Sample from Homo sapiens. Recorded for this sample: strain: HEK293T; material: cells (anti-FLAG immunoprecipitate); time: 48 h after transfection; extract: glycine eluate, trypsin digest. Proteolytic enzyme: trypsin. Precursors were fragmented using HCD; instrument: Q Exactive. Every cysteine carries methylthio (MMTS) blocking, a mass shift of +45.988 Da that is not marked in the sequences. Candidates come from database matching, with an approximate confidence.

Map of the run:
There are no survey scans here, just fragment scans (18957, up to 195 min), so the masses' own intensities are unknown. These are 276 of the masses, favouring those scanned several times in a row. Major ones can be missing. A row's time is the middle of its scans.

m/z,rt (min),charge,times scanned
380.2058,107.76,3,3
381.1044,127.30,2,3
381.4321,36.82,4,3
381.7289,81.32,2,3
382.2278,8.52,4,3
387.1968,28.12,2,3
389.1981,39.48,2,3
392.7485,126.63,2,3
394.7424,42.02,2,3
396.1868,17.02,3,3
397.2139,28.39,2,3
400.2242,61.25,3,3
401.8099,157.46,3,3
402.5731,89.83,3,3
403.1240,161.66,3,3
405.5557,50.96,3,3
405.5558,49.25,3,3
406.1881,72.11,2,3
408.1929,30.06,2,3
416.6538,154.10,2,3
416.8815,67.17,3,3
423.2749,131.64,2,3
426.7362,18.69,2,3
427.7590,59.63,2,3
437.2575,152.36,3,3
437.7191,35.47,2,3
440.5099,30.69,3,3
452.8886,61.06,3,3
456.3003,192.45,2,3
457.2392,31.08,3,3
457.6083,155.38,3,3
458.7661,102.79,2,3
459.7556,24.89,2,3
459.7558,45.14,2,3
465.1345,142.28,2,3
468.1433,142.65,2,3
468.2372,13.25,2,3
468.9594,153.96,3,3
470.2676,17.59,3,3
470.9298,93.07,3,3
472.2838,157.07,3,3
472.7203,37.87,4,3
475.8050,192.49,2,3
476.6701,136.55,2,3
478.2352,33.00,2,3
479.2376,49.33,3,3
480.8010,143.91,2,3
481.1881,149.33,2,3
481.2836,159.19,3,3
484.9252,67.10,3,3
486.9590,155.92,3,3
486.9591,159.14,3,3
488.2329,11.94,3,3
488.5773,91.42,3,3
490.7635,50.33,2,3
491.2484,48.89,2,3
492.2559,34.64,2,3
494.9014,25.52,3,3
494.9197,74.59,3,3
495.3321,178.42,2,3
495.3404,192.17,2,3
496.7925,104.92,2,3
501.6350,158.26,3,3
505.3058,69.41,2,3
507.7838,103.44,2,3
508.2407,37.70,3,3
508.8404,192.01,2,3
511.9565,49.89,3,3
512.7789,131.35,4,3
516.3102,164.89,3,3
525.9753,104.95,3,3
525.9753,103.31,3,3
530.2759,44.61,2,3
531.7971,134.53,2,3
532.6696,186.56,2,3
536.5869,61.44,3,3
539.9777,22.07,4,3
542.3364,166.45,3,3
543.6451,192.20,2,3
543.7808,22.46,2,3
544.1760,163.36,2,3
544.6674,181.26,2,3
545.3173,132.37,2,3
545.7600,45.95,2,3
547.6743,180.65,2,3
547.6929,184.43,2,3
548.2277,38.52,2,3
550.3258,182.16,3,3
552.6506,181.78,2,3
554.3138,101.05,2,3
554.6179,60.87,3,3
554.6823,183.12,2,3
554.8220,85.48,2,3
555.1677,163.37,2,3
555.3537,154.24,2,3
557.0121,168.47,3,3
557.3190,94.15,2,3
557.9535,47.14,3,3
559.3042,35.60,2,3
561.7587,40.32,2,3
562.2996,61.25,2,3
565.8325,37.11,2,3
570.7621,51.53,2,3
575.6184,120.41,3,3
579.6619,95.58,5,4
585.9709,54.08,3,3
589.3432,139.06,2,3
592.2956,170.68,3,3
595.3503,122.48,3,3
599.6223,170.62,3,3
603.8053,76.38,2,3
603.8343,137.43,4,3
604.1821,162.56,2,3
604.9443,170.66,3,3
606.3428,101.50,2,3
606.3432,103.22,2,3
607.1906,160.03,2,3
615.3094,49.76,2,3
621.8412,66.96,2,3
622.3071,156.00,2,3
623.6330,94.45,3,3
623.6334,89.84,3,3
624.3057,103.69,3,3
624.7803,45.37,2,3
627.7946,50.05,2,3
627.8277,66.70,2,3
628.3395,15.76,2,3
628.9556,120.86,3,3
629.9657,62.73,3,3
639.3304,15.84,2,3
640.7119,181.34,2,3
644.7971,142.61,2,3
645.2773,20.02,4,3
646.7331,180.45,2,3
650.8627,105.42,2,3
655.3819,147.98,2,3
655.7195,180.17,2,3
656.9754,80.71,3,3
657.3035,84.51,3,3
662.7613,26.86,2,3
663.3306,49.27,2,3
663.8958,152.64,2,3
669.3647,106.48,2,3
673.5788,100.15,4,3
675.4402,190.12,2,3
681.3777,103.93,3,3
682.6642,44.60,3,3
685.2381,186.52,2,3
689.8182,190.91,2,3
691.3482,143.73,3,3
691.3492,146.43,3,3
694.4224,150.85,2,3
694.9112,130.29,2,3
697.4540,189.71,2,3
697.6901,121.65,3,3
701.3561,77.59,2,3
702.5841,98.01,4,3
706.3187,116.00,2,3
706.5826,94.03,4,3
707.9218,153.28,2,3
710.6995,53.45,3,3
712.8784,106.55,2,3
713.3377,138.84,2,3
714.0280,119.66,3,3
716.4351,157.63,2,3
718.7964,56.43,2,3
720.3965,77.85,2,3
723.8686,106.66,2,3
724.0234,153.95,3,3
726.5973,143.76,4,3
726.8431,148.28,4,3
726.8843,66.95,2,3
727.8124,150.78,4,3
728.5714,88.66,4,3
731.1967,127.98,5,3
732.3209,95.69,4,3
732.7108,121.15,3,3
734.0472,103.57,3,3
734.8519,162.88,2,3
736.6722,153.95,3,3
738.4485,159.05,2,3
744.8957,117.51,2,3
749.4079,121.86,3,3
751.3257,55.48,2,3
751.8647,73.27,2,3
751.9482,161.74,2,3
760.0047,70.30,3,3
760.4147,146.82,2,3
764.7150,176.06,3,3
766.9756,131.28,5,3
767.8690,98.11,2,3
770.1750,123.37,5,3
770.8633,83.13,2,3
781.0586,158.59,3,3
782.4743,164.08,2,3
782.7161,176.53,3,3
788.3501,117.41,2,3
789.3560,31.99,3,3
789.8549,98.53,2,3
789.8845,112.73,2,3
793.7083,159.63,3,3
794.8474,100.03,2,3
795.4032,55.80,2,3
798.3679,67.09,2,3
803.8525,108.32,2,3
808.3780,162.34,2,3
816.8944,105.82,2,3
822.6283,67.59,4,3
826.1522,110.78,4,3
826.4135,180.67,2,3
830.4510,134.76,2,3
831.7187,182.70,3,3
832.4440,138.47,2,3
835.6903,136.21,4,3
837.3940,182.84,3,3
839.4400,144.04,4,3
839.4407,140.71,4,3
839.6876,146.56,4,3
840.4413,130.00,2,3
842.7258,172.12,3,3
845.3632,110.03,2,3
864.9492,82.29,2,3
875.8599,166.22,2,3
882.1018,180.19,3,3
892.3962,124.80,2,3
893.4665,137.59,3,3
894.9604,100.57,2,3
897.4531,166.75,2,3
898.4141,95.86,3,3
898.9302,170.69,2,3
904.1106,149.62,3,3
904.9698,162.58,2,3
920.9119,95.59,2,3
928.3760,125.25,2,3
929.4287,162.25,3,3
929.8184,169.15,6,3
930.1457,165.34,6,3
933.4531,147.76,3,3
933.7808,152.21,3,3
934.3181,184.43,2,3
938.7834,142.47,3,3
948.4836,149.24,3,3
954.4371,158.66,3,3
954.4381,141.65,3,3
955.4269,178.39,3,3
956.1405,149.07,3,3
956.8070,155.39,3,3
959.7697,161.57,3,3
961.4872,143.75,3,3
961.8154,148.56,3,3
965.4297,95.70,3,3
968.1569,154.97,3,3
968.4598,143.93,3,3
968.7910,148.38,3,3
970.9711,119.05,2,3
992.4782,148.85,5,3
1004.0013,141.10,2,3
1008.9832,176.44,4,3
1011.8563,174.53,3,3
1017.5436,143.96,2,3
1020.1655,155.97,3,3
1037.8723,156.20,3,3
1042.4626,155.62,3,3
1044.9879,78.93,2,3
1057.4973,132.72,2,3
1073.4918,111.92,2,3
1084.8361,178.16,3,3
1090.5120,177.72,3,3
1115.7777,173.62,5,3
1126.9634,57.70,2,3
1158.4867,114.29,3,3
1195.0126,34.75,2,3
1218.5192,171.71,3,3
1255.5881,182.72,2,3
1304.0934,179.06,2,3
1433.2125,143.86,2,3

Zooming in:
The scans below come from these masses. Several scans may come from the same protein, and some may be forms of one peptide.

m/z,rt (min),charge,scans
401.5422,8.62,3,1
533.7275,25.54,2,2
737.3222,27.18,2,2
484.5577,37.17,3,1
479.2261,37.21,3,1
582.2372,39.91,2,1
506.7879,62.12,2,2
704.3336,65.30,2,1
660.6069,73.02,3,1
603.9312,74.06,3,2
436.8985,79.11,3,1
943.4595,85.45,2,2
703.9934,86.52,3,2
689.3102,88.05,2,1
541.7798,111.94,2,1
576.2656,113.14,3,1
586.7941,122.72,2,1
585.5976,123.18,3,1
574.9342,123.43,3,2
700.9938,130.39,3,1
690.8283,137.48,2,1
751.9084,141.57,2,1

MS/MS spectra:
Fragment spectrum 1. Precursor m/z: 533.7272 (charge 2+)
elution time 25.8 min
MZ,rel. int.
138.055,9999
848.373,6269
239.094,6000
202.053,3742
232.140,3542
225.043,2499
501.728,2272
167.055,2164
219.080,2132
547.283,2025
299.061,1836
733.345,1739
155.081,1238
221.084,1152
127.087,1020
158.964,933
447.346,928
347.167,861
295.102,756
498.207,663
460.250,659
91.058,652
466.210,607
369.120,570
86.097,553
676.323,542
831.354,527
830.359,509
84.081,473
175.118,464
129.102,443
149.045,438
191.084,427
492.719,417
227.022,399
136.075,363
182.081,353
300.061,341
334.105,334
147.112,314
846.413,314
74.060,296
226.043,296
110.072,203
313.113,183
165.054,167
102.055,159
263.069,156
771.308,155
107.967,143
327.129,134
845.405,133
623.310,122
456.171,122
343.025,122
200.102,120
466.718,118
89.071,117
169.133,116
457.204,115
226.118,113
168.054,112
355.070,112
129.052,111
Labelled peaks:
175.118 y1 +R
232.140 y2 +G
347.167 y3 +D
460.250 y4 +L
547.283 y5 +S
676.323 y6 +E
733.345 y7 +G
848.373 y8 +N(+0.98)
498.207 y9++ +M(+15.99)
219.080 b2 +AM(+15.99)
334.105 b3 +N(+0.98)
830.359 y8-H2O
831.354 y8-NH3
466.210 y9-CH4SO++
155.081 b2-CH4SO
327.129 b4-CH4SO
456.171 b5-CH4SO
771.308 b8-CH4SO
191.084 a2
501.728 prec-CH4SO++
86.097 imm(L/I)
102.055 imm(E)
Likeliest peptide: AM(+15.99)N(+0.98)GESLDGR
Match probability: 0.99
Alternative assignments: nothing close

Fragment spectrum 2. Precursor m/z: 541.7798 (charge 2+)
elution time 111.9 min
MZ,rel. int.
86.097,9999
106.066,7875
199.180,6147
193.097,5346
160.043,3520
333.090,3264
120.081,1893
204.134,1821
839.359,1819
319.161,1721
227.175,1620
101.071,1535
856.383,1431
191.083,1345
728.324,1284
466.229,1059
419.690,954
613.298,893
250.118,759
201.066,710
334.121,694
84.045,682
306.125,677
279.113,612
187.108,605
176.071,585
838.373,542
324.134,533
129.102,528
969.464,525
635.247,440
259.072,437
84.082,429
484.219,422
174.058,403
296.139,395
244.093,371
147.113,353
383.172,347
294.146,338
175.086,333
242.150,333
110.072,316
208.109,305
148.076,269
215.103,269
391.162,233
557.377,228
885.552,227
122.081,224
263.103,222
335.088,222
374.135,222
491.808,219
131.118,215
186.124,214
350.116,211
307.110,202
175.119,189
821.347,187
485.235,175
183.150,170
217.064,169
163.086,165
Labelled peaks:
147.113 y1 +K
728.324 y5
856.383 y6 +Q
969.464 y7 +L
485.235 y7++
227.175 b2 +LL
129.102 y1-H2O
838.373 y6-H2O
839.359 y6-NH3
419.690 y6-H2O++
199.180 a2
84.045 imm(E-H2O)
84.082 imm(K-NH3)
86.097 imm(L/I)
101.071 imm(Q)
120.081 imm(F)
Likeliest peptide: LLQRCFEK
Match probability: 0.45
Alternative assignments: nothing close

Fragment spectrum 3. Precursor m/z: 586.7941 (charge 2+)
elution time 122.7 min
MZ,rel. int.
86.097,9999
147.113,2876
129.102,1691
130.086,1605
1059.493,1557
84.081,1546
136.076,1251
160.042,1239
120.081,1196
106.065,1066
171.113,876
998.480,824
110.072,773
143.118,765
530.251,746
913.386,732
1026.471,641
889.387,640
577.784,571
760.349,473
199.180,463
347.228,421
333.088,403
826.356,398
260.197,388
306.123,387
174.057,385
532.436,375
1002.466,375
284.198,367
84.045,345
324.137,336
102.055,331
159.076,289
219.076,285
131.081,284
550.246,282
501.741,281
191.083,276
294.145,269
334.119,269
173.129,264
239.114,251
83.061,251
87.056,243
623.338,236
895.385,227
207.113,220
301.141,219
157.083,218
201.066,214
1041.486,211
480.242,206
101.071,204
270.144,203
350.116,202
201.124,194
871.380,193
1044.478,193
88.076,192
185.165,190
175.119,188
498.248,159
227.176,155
Labelled peaks:
147.113 y1 +K
260.197 y2 +L
347.228 y3 +S
623.338 y5 +FE
760.349 y6 +D(+21.98)
889.387 y7 +E
1002.466 y8 +L
501.741 y8++
1059.493 y9 +G
530.251 y9++
171.113 b2 +LG
284.198 b3 +L
550.246 b5 +ED(+21.98)
826.356 b7 +FE
913.386 b8 +S
1026.471 b9 +L
129.102 y1-H2O
130.086 y1-NH3
871.380 y7-H2O
1041.486 y9-H2O
895.385 b8-H2O
143.118 a2
998.480 a9
577.784 prec-H2O++
173.129 internal SL-CO
201.124 internal SL
84.045 imm(E-H2O)
84.081 imm(K-NH3)
86.097 imm(L/I)
102.055 imm(E)
120.081 imm(F)
Likeliest peptide: LGLEDFESLK and a sodium ion in place of a proton (+21.982 Da), position not fixed by the fragments
Match probability: 0.90
Alternative assignments: nothing close

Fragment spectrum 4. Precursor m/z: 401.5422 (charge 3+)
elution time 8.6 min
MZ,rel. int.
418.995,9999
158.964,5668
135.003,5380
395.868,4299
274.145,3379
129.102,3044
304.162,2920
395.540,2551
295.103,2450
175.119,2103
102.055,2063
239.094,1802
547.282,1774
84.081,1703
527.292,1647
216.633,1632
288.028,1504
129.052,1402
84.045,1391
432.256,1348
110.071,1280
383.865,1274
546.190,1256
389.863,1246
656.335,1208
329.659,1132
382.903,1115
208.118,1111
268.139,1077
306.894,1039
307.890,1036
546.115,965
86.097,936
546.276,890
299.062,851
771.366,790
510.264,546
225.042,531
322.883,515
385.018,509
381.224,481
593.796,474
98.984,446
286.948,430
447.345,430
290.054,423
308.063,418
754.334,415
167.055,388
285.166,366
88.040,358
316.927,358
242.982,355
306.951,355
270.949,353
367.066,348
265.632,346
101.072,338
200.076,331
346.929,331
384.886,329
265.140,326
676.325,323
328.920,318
Labelled peaks:
175.119 y1 +R
304.162 y2 +E
432.256 y3 +K
216.633 y3++
547.282 y4 +D
274.145 y4++
676.325 y5 +E
285.166 b2 +QR
527.292 b4 +LE
656.335 b5 +E
771.366 b6 +D
208.118 y3-NH3++
265.140 y4-H2O++
265.632 y4-NH3++
329.659 y5-H2O++
268.139 b2-NH3
381.224 b3-NH3
510.264 b4-NH3
754.334 b6-NH3
101.072 a1
395.540 prec-H2O+++
395.868 prec-NH3+++
84.045 imm(E-H2O)
84.081 imm(K-NH3)
86.097 imm(L/I)
88.040 imm(D)
102.055 imm(E)
Likeliest peptide: QRLEEDKER
Match probability: 0.99
Alternative assignments: nothing close

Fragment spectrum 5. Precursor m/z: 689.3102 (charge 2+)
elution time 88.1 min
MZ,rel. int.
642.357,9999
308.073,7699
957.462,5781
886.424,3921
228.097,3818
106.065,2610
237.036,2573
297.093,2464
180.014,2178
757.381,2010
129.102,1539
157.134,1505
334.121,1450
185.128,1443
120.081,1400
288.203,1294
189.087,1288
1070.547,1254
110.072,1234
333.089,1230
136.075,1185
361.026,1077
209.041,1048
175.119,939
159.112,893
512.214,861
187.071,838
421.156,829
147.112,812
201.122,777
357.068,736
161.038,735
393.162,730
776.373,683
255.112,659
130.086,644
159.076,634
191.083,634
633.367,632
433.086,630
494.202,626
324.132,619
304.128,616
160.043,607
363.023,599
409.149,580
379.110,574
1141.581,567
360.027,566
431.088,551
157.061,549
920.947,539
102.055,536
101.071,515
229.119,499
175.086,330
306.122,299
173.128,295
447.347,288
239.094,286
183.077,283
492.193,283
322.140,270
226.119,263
Labelled peaks:
175.119 y1 +R
288.203 y2 +L
642.357 y5 +PQE
757.381 y6 +D
886.424 y7 +E
957.462 y8 +A
1070.547 y9 +L
1141.581 y10 +A
237.036 b2 +SC
308.073 b3 +A
421.156 b4 +L
492.193 b5 +A
209.041 a2
393.162 a4
157.134 internal AL-CO
185.128 internal AL
226.119 internal PQ
101.071 imm(Q)
102.055 imm(E)
Likeliest peptide: SCALAEDPQELR
Match probability: 0.99
Alternative assignments: nothing close

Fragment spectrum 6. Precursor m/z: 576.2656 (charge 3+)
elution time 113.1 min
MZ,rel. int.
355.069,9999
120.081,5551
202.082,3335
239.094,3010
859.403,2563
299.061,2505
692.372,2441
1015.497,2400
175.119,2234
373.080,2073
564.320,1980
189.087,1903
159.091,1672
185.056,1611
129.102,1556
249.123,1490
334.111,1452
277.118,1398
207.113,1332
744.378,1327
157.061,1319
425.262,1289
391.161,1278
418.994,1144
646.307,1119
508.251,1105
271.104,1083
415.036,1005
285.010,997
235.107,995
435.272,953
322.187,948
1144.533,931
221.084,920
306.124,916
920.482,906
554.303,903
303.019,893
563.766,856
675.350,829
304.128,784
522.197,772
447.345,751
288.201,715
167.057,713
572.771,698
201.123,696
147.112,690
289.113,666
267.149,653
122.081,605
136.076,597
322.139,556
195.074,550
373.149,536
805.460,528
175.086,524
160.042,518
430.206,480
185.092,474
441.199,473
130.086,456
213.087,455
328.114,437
Labelled peaks:
175.119 y1 +R
288.201 y2 +I
425.262 y3 +H
554.303 y4 +E
744.378 y5 +W(+3.99)
859.403 y6 +D
430.206 y6++
1015.497 y8 +GV
508.251 y8++
1144.533 y9 +E
572.771 y9++
646.307 y10++ +F
202.082 b2 +SN
289.113 b3 +S
563.766 y9-H2O++
185.056 b2-NH3
271.104 b3-H2O
120.081 imm(F)
159.091 imm(W)
Likeliest peptide: SNSFFEGVDW(+3.99)EHIR
Match probability: 0.90
Alternative assignments: nothing close

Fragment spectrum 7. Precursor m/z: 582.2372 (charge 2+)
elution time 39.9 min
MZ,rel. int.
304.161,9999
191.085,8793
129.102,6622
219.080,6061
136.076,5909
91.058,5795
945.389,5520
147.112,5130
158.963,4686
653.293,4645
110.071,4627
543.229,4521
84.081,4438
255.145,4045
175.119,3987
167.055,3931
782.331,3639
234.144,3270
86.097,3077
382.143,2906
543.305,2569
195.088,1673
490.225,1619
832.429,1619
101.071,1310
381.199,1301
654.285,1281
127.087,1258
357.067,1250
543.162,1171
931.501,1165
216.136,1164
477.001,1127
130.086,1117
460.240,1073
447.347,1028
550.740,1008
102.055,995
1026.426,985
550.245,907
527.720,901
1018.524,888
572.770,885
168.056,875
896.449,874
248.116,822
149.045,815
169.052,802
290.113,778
Labelled peaks:
175.119 y1 +R
304.161 y2 +E
490.225 y4 +AD
653.293 y5 +Y
782.331 y6 +E
945.389 y7 +Y
219.080 b2 +M(+15.99)A
382.143 b3 +Y
191.085 a2
102.055 imm(E)
136.076 imm(Y)
Likeliest peptide: M(+15.99)AYEYADER
Match probability: 0.99
Alternative assignments: nothing close

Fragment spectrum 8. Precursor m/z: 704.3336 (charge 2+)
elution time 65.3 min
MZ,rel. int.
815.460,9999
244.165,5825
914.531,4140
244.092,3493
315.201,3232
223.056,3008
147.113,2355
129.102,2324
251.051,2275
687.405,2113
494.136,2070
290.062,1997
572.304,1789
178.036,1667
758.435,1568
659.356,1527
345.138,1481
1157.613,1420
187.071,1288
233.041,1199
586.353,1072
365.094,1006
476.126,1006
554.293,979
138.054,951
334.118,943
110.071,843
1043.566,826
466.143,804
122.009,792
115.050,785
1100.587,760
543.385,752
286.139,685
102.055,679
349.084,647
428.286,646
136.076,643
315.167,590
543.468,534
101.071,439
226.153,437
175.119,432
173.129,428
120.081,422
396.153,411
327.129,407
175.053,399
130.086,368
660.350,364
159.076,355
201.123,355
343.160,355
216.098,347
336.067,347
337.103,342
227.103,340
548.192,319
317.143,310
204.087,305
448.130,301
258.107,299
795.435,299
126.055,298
Labelled peaks:
147.113 y1 +K
244.165 y2 +P
315.201 y3 +A
428.286 y4 +L
586.353 y6 +SA
687.405 y7 +T
758.435 y8 +A
815.460 y9 +G
914.531 y10 +V
1043.566 y11 +E
1100.587 y12 +G
1157.613 y13 +G
251.051 b2 +CT
365.094 b4 +GG
494.136 b5 +E
129.102 y1-H2O
130.086 y1-NH3
226.153 y2-H2O
233.041 b2-H2O
290.062 b3-H2O
476.126 b5-H2O
122.009 a1
223.056 a2
466.143 a5
115.050 internal GG
159.076 internal TG
187.071 internal GE
216.098 internal TGG
244.092 internal GGE
286.139 internal GEV
317.143 internal GATS
343.160 internal GGEV
345.138 internal TGGE
102.055 imm(E)
Likeliest peptide: CTGGEVGATSALAPK
Match probability: 0.99
Alternative assignments: nothing close

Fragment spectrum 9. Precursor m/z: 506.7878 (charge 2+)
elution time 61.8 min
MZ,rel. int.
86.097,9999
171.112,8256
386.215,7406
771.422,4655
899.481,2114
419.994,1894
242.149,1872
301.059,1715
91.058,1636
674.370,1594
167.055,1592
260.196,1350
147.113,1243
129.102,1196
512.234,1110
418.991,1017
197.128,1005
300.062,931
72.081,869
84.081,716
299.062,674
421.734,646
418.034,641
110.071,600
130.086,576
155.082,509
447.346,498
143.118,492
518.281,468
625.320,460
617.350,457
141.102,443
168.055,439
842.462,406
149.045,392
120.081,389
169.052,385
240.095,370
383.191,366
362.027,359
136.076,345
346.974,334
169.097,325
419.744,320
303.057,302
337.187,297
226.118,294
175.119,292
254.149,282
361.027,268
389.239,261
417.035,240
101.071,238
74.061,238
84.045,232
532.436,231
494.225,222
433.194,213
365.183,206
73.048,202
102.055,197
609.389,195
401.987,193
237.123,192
Labelled peaks:
147.113 y1 +K
260.196 y2 +I
389.239 y3 +E
518.281 y4 +E
617.350 y5 +V
674.370 y6 +G
771.422 y7 +P
386.215 y7++
842.462 y8 +A
421.734 y8++
899.481 y9 +G
171.112 b2 +IG
242.149 b3 +A
129.102 y1-H2O
130.086 y1-NH3
143.118 a2
141.102 internal AP-CO
155.082 internal PG
169.097 internal AP
226.118 internal GAP
254.149 internal PGV
383.191 internal PGVE
512.234 internal PGVEE
625.320 internal PGVEEI
72.081 imm(V)
84.045 imm(E-H2O)
84.081 imm(K-NH3)
86.097 imm(L/I)
102.055 imm(E)
Likeliest peptide: IGAPGVEEIK
Match probability: 0.99
Alternative assignments: nothing close

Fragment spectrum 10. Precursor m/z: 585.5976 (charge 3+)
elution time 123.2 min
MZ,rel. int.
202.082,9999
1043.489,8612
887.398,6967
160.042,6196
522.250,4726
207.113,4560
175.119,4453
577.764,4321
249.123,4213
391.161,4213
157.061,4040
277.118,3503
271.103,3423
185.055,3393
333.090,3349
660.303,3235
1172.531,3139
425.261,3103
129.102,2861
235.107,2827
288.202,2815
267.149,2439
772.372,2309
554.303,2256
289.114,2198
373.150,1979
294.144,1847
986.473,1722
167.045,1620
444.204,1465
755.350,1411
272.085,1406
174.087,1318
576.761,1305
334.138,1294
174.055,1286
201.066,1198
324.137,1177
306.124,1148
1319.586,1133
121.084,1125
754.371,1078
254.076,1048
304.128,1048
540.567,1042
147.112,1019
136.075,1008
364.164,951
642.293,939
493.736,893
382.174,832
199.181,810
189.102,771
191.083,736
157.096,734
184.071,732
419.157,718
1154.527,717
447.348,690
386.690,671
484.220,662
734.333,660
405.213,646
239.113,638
Relative to scan 6, this peptide measures about 28.00 Da heavier. The peaks in common include scan 6's b2, b3, y1, y2, y3 and y4. Moved by the same mass, divided by the ion's charge: scan 6's y5 to 772.372, y6 to 887.398, y6++ to 444.204, y8 to 1043.489, y8++ to 522.250.
Labelled peaks:
175.119 y1 +R
288.202 y2 +I
425.261 y3 +H
554.303 y4 +E
772.372 y5 +W(+31.99)
386.690 y5++
887.398 y6 +D
444.204 y6++
986.473 y7 +V
493.736 y7++
1043.489 y8 +G
522.250 y8++
1172.531 y9 +E
660.303 y10++ +F
202.082 b2 +SN
289.114 b3 +S
755.350 y5-NH3
1154.527 y9-H2O
577.764 y9-H2O++
184.071 b2-H2O
185.055 b2-NH3
271.103 b3-H2O
272.085 b3-NH3
419.157 b4-NH3
174.087 a2
129.102 internal GV-CO
157.096 internal GV
207.113 internal SF-CO
235.107 internal SF
249.123 internal FE-CO
277.118 internal FE
334.138 internal FEG
364.164 internal SFF-H2O
382.174 internal SFF
Likeliest peptide: SNSFFEGVDW(+31.99)EHIR
Match probability: 0.90
Alternative assignments: nothing close

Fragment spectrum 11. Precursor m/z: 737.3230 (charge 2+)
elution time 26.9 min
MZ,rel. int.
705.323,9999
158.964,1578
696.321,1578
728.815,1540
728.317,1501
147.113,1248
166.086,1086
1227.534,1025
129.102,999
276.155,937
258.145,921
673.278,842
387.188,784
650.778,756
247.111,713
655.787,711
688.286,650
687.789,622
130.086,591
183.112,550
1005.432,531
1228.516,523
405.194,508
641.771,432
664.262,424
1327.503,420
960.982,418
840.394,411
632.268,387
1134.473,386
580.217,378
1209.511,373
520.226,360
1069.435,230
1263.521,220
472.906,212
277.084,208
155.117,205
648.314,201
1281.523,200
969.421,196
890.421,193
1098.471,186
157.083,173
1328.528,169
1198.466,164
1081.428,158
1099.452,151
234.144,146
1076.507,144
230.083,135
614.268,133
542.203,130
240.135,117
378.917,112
Labelled peaks:
147.113 y1 +K
276.155 y2 +E
405.194 y3 +E
520.226 y4 +D
648.314 y5 +K
1098.471 y9
1227.534 y10 +E
614.268 y10++
687.789 y11++ +M(+15.99)
247.111 b2 +VM(+15.99)
1069.435 b9
664.262 b11++ +EE
129.102 y1-H2O
130.086 y1-NH3
258.145 y2-H2O
387.188 y3-H2O
1209.511 y10-H2O
655.787 y11-CH4SO++
183.112 b2-CH4SO
890.421 b8-CH4SO
705.323 prec-CH4SO++
728.317 prec-H2O++
728.815 prec-NH3++
688.286 y11++ 13C
Likeliest peptide: VM(+15.99)EEEGLKDEEK and a sodium ion in place of a proton (+21.982 Da), position not fixed by the fragments
Match probability: 0.90
Alternative assignments: nothing close

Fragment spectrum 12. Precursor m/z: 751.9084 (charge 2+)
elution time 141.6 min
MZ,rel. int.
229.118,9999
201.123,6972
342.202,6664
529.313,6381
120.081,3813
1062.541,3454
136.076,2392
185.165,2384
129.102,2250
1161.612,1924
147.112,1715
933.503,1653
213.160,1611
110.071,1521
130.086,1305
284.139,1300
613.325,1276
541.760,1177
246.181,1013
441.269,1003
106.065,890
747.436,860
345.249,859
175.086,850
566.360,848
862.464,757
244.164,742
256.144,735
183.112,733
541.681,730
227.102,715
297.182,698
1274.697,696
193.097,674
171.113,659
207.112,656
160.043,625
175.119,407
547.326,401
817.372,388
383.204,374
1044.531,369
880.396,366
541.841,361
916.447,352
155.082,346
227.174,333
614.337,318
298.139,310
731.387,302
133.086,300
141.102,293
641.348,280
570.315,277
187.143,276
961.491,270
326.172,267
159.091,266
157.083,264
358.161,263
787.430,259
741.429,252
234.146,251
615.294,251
Labelled peaks:
147.112 y1 +K
246.181 y2 +V
345.249 y3 +V
547.326 y4 +W(+15.99)
747.436 y6 +SL
862.464 y7 +D
933.503 y8 +A
1062.541 y9 +E
1161.612 y10 +V
1274.697 y11 +L
229.118 b2 +DI
342.202 b3 +L
441.269 b4 +V
570.315 b5 +E
641.348 b6 +A
129.102 y1-H2O
130.086 y1-NH3
529.313 y4-H2O
1044.531 y9-H2O
201.123 a2
185.165 internal LV-CO
213.160 internal LV
227.174 internal IL
159.091 imm(W)
Likeliest peptide: DILVEADSLW(+15.99)VVK
Match probability: 0.90
Alternative assignments: nothing close

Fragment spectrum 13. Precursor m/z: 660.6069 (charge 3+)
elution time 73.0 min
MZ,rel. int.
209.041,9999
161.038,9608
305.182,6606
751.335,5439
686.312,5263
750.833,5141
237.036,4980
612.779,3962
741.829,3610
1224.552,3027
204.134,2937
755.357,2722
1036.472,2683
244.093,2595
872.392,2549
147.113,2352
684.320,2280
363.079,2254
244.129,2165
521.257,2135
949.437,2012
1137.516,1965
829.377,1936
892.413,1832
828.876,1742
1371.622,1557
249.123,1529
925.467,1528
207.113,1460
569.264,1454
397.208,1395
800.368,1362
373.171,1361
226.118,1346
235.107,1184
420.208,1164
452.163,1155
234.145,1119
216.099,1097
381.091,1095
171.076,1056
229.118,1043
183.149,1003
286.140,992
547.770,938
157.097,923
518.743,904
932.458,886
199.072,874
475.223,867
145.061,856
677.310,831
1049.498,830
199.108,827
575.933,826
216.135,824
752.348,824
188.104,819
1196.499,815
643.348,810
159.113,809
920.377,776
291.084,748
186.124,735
Labelled peaks:
147.113 y1 +K
204.134 y2 +G
305.182 y3 +T
420.208 y4 +D
521.257 y5 +T
684.320 y6 +Y
755.357 y7 +A
892.413 y8 +H
949.437 y9 +G
475.223 y9++
1036.472 y10 +S
518.743 y10++
1137.516 y11 +T
569.264 y11++
1224.552 y12 +S
612.779 y12++
1371.622 y13 +F
686.312 y13++
750.833 y14++ +E
800.368 y15++ +V
828.876 y16++ +G
872.392 y17++ +S
237.036 b2 +SC
381.091 b4 +SG
186.124 y2-H2O
677.310 y13-H2O++
741.829 y14-H2O++
363.079 b4-H2O
209.041 a2
145.061 internal SG
157.097 internal GV
207.113 internal FS-CO
226.118 internal SGV-H2O
229.118 internal VE
235.107 internal FS
244.129 internal SGV
286.140 internal GVE
373.171 internal SGVE
751.335 y14++ 13C
829.377 y16++ 13C
Likeliest peptide: SCSGVEFSTSGHAYTDTGK
Match probability: 0.99
Alternative assignments: nothing close

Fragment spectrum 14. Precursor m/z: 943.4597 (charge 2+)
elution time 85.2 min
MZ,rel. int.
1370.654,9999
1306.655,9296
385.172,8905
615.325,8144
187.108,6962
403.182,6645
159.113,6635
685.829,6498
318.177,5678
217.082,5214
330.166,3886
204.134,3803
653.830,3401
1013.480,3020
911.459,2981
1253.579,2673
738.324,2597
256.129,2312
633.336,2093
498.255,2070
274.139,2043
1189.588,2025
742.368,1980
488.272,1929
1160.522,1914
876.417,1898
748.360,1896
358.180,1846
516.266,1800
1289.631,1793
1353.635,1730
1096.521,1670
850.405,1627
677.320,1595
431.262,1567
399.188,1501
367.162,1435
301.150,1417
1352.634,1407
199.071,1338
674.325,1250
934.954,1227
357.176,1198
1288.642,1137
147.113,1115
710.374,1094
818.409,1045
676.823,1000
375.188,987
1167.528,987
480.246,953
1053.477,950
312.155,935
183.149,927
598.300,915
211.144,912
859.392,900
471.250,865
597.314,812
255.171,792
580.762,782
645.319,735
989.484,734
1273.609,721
Labelled peaks: no ion series assigned
Likeliest peptide: unassigned

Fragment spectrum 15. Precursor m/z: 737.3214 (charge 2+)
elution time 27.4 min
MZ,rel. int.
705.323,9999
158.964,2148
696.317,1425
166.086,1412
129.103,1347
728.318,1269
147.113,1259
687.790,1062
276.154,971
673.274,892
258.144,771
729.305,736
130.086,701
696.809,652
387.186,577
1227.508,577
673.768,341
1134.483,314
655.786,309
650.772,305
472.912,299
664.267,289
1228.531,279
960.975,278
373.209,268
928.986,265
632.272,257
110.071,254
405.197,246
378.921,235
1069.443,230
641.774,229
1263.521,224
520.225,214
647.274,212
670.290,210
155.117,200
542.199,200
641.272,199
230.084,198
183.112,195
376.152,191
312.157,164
Same precursor as scan 11. A modification may sit on another residue here, which would move the fragments between the two sites. Shared peaks include that scan's b9, b11++, y1, y2, y3, y10 and y11++.
Labelled peaks:
147.113 y1 +K
276.154 y2 +E
405.197 y3 +E
542.199 y4 +D(+21.98)
670.290 y5 +K
1227.508 y10
687.790 y11++ +M(+15.99)
376.152 b3 +VM(+15.99)E
1069.443 b9
664.267 b11++ +EE
129.103 y1-H2O
130.086 y1-NH3
258.144 y2-H2O
387.186 y3-H2O
655.786 y11-CH4SO++
183.112 b2-CH4SO
1134.483 b10-CH4SO
1263.521 b11-CH4SO
705.323 prec-CH4SO++
728.318 prec-H2O++
Likeliest peptide: VM(+15.99)EEEGLKDEEK + a sodium ion in place of a proton (+21.982 Da) (site open)
Match probability: 0.90
Alternative assignments: nothing close

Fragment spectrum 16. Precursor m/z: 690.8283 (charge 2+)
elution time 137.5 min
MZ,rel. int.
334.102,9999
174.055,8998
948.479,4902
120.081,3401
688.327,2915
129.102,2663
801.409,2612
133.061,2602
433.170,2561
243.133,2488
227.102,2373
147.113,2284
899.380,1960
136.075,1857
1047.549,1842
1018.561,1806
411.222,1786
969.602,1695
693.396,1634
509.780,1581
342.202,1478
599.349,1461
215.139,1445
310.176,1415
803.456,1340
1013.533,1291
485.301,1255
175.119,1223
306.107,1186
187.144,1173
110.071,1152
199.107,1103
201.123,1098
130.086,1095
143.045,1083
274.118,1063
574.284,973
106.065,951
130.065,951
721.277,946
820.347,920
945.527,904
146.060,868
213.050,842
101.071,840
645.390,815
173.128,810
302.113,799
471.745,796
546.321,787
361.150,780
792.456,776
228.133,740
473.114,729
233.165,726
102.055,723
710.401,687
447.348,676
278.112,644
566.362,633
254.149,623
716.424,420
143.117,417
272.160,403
Labelled peaks:
147.113 y1 +K
310.176 y2 +Y
411.222 y3 +T
574.284 y4 +Y
688.327 y5 +N
801.409 y6 +I
948.479 y7 +F
1047.549 y8 +V
334.102 b2 +DW(+31.99)
433.170 b3 +V
129.102 y1-H2O
130.086 y1-NH3
306.107 a2
120.081 imm(F)
136.075 imm(Y)
Likeliest peptide: DW(+31.99)VFINYTYK
Match probability: 0.80
Alternative assignments: DW(+31.99)VFLNYTYK (0.10)

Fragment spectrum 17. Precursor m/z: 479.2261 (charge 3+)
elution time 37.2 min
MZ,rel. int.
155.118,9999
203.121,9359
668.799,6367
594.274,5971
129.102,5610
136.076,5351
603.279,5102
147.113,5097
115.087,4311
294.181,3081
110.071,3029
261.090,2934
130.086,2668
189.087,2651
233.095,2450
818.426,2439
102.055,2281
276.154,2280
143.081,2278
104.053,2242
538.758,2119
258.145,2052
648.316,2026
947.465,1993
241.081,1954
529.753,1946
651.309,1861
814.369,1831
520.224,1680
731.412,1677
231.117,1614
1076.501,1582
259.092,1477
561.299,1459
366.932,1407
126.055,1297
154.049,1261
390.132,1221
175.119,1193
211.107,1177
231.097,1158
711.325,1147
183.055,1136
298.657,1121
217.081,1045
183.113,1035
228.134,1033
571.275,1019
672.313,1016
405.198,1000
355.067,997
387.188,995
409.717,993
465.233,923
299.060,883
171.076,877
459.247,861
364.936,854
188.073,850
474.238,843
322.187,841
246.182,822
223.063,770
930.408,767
Relative to scan 15, this peptide measures about 37.97 Da lighter. Recurring here: scan 15's y1, y2 and y3. Shifted by that mass, divided by the ion's charge: that scan's y11++ to 668.799.
Labelled peaks:
147.113 y1 +K
276.154 y2 +E
405.198 y3 +E
520.224 y4 +D
648.316 y5 +K
818.426 y7 +GL
409.717 y7++
947.465 y8 +E
474.238 y8++
1076.501 y9 +E
538.758 y9++
603.279 y10++ +E
668.799 y11++ +M
231.117 b2 +VM
129.102 y1-H2O
130.086 y1-NH3
258.145 y2-H2O
387.188 y3-H2O
465.233 y8-H2O++
529.753 y9-H2O++
594.274 y10-H2O++
203.121 a2
231.097 internal EE-CO
233.095 internal ME-CO
241.081 internal EE-H2O
259.092 internal EE
261.090 internal ME
390.132 internal MEE
102.055 imm(E)
104.053 imm(M)
Likeliest peptide: VMEEEGLKDEEK
Match probability: 0.99
Alternative assignments: nothing close

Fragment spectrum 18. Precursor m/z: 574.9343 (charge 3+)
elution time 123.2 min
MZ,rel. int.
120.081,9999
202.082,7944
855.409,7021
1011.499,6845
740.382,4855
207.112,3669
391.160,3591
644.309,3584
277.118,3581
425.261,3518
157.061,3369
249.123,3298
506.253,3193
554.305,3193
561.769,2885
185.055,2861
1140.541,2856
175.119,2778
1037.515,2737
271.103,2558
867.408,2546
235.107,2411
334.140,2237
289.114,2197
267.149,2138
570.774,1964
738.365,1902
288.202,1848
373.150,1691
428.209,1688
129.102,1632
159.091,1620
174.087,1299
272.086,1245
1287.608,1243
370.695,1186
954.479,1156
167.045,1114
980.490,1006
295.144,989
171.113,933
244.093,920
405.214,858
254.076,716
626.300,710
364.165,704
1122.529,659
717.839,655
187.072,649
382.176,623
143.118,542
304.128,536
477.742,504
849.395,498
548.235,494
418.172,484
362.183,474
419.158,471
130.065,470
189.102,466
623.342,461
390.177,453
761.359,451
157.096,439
Relative to scan 6, the neutral mass is about 3.99 Da lighter. Shared peaks include that scan's b2, b3, y1, y2, y3 and y4. Moved by the same mass, divided by the ion's charge: that scan's y5 to 740.382, y6 to 855.409, y6++ to 428.209, y8 to 1011.499, y8++ to 506.253.
Labelled peaks:
175.119 y1 +R
288.202 y2 +I
425.261 y3 +H
554.305 y4 +E
740.382 y5 +W
370.695 y5++
855.409 y6 +D
428.209 y6++
954.479 y7 +V
477.742 y7++
1011.499 y8 +G
506.253 y8++
1140.541 y9 +E
570.774 y9++
1287.608 y10 +F
644.309 y10++
717.839 y11++ +F
761.359 y12++ +S
202.082 b2 +SN
289.114 b3 +S
362.183 y5-NH3++
1122.529 y9-H2O
561.769 y9-H2O++
185.055 b2-NH3
271.103 b3-H2O
272.086 b3-NH3
418.172 b4-H2O
419.158 b4-NH3
174.087 a2
129.102 internal GV-CO
157.096 internal GV
187.072 internal EG
207.112 internal SF-CO
235.107 internal SF
249.123 internal FE-CO
267.149 internal FF-CO
277.118 internal FE
295.144 internal FF
334.140 internal FEG
364.165 internal SFF-H2O
382.176 internal SFF
120.081 imm(F)
159.091 imm(W)
Likeliest peptide: SNSFFEGVDWEHIR
Match probability: 0.99
Alternative assignments: nothing close
Probable second peptide in the scan: LGLEDFESLK (2+), giving b2 171.113, y5 623.342, y6 738.365, y7 867.408, y8 980.490, y9 1037.515

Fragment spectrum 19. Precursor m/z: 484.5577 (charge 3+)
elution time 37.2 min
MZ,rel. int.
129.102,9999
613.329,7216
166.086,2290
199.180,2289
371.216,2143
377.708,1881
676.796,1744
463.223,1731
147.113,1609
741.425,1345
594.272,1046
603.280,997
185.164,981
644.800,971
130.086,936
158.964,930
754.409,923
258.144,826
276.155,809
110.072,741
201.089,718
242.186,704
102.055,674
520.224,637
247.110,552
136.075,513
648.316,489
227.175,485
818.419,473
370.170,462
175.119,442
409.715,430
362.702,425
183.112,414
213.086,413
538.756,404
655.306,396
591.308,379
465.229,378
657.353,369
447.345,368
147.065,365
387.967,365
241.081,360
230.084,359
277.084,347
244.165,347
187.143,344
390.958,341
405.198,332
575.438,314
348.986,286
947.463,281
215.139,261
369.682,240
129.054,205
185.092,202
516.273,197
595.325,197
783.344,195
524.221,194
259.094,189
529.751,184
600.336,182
Relative to scan 17, this peptide measures about 15.99 Da heavier. Recurring here: that scan's y3, y4, y5, y7, y7++, y8, y9++ and y10++. Shifted by that mass, divided by the ion's charge: scan 17's b2 to 247.110, y11++ to 676.796.
Labelled peaks:
147.113 y1 +K
276.155 y2 +E
405.198 y3 +E
520.224 y4 +D
648.316 y5 +K
818.419 y7 +GL
409.715 y7++
947.463 y8 +E
538.756 y9++ +E
603.280 y10++ +E
676.796 y11++ +M(+15.99)
247.110 b2 +VM(+15.99)
129.102 y1-H2O
130.086 y1-NH3
258.144 y2-H2O
465.229 y8-H2O++
529.751 y9-H2O++
594.272 y10-H2O++
644.800 y11-CH4SO++
183.112 b2-CH4SO
463.223 prec-CH4SO+++
102.055 imm(E)
Likeliest peptide: VM(+15.99)EEEGLKDEEK
Match probability: 0.99
Alternative assignments: nothing close

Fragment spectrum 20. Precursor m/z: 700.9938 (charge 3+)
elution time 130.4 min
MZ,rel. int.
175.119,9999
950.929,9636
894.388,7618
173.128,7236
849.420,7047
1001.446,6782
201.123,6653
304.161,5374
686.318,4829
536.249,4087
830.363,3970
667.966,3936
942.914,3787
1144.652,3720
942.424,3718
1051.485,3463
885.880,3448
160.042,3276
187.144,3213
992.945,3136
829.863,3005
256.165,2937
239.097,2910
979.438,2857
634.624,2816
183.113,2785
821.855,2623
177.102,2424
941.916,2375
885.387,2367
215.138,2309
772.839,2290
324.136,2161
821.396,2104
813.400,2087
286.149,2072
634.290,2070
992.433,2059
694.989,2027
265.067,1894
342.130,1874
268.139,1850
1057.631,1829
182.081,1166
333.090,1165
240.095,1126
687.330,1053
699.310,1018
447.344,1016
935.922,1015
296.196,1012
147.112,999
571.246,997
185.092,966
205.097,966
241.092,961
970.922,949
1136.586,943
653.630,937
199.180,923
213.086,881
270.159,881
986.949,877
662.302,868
Labelled peaks:
175.119 y1 +R
304.161 y2 +E
699.310 y11++
772.839 y12++ +F
829.863 y13++ +N
894.388 y14++ +E
950.929 y15++ +L
634.290 y15+++
1001.446 y16++ +T
667.966 y16+++
201.123 b2 +VT
286.149 y2-H2O
885.387 y14-H2O++
885.880 y14-NH3++
941.916 y15-H2O++
942.424 y15-NH3++
992.945 y16-NH3++
183.113 b2-H2O
296.196 b3-H2O
687.330 b6-NH3
849.420 b7-H2O
173.128 a2
694.989 prec-H2O+++
187.144 internal TL-CO
215.138 internal TL
634.624 y15+++ 13C
830.363 y13++ 13C
Likeliest peptide: VTLENFYSNLIAQHEER, carrying a calcium ion in place of two protons (+37.947 Da) at an undetermined site
Match probability: 0.90
Alternative assignments: nothing close

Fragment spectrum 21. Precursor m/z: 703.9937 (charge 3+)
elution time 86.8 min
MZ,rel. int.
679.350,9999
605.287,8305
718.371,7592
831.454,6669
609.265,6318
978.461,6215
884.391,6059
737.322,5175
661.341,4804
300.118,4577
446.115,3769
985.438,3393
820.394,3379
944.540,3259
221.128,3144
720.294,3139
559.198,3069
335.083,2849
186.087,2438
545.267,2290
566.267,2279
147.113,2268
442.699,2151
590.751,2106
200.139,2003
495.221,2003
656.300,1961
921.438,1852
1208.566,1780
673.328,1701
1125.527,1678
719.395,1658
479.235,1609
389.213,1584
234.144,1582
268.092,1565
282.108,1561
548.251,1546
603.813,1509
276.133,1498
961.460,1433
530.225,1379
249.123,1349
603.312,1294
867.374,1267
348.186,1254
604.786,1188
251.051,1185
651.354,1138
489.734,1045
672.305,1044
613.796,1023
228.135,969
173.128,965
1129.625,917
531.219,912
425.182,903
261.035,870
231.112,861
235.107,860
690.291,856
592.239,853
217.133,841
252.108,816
Labelled peaks:
147.113 y1 +K
234.144 y2 +S
348.186 y3 +N
495.221 y4 +M(+15.99)
609.265 y5 +N
737.322 y6 +Q
884.391 y7 +F
442.699 y7++
985.438 y8 +T
228.135 b2 +NL
479.235 b4 +NH
566.267 b5 +S
679.350 b6 +L
978.461 b9 +PSD
489.734 b9++
1125.527 b10 +F
613.796 b11++ +T
545.267 y5-CH4SO
592.239 y5-NH3
673.328 y6-CH4SO
720.294 y6-NH3
820.394 y7-CH4SO
921.438 y8-CH4SO
548.251 b5-H2O
661.341 b6-H2O
1208.566 b11-H2O
604.786 b11-H2O++
200.139 a2
651.354 a6
221.128 internal FT-CO
231.112 internal FT-H2O
249.123 internal FT
252.108 internal NH
276.133 internal FQ
282.108 internal PSD-H2O
300.118 internal PSD
Likeliest peptide: NLNHSLPSDFTFQNM(+15.99)NSK
Match probability: 0.99
Alternative assignments: nothing close

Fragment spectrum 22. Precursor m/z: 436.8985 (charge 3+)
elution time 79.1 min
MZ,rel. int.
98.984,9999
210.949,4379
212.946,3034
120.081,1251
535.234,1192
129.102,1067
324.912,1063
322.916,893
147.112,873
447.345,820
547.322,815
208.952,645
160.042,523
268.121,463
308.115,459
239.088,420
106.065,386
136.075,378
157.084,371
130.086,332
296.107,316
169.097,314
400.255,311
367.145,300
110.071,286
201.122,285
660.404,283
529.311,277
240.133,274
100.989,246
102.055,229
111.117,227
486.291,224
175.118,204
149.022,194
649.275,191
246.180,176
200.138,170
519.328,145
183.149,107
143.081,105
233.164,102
Labelled peaks:
147.112 y1 +K
296.107 y2 +C
367.145 y3 +A
535.234 y5 +PA
268.121 y5++
649.275 y6 +N
200.138 b2 +KA
400.255 b4 +TV
547.322 b5 +F
660.404 b6 +L
129.102 y1-H2O
130.086 y1-NH3
529.311 b5-H2O
519.328 a5
120.081 imm(F)
Likeliest peptide: KATVFLNPAACK
Match probability: 0.99
Alternative assignments: nothing close

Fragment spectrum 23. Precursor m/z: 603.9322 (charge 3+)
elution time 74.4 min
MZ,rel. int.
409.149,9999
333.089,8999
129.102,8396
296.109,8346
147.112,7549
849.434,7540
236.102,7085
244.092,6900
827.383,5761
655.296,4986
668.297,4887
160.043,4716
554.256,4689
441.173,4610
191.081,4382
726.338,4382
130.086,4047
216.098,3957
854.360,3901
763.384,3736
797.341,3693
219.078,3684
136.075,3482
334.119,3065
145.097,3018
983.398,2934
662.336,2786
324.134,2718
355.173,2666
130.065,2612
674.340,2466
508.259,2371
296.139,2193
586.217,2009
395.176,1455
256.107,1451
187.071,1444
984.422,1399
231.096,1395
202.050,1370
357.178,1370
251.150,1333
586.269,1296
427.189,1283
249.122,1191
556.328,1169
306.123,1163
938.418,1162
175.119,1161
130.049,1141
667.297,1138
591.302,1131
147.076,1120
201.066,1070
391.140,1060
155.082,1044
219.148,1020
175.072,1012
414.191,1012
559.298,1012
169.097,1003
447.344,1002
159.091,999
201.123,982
Labelled peaks:
147.112 y1 +K
296.109 y2 +C
395.176 y3 +V
508.259 y4 +L
655.296 y5 +M(+15.99)
726.338 y6 +A
827.383 y7 +T
414.191 y7++
175.072 b2 +SS
441.173 b4 +EH
554.256 b5 +I
668.297 b6 +N
797.341 b7 +E
854.360 b8 +G
983.398 b9 +E
129.102 y1-H2O
130.086 y1-NH3
591.302 y5-CH4SO
662.336 y6-CH4SO
763.384 y7-CH4SO
938.418 y8-H2O
147.076 a2
357.178 internal INE
Likeliest peptide: SSEHINEGETAM(+15.99)LVCK
Match probability: 0.99
Alternative assignments: nothing close

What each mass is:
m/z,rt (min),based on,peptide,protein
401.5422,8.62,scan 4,QRLEEDKER,MAP7
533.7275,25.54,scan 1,AM(+15.99)N(+0.98)GESLDGR,RBM3
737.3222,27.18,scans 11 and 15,VM(+15.99)EEEGLKDEEK with a sodium ion in place of a proton (+21.982 Da); the site is not settled,STK38
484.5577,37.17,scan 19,VM(+15.99)EEEGLKDEEK,STK38
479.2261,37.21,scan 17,VMEEEGLKDEEK,STK38
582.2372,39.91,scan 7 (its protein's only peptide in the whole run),M(+15.99)AYEYADER,MRPS14 (rests on one peptide)
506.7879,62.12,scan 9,IGAPGVEEIK,STK38
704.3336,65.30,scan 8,CTGGEVGATSALAPK,RPL12
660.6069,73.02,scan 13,SCSGVEFSTSGHAYTDTGK,VDAC3
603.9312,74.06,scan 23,SSEHINEGETAM(+15.99)LVCK,BSG
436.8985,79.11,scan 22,KATVFLNPAACK,AGK
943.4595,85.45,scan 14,unknown,-
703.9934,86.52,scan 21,NLNHSLPSDFTFQNM(+15.99)NSK,STK38
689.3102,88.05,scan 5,SCALAEDPQELR,CCAR1
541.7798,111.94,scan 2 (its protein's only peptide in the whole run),LLQRCFEK (only a guess),"LELP1, if the peptide is right (rests on one peptide)"
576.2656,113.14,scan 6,SNSFFEGVDW(+3.99)EHIR,STK38
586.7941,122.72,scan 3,"LGLEDFESLK, carrying a sodium ion in place of a proton (+21.982 Da) at an undetermined site",STK38
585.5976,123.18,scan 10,SNSFFEGVDW(+31.99)EHIR,STK38
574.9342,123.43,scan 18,SNSFFEGVDWEHIR,STK38
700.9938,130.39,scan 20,VTLENFYSNLIAQHEER with a calcium ion in place of two protons (+37.947 Da); the site is not settled,STK38
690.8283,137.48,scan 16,DW(+31.99)VFINYTYK (I or L uncertain),STK38 (or a close relative)
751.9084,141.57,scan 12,DILVEADSLW(+15.99)VVK,STK38

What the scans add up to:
- Scans 3, 6, 9, 10, 11, 12, 15, 16, 17, 18, 19, 20 and 21: 8 peptides of Serine/threonine-protein kinase 38 (STK38, Q15208). These scans cover residues 25-41, 51-62, 84-93, 139-151, 248-265, 368-391 and 437-446 of its 465 residues. 1 of the peptides could also come from a close relative.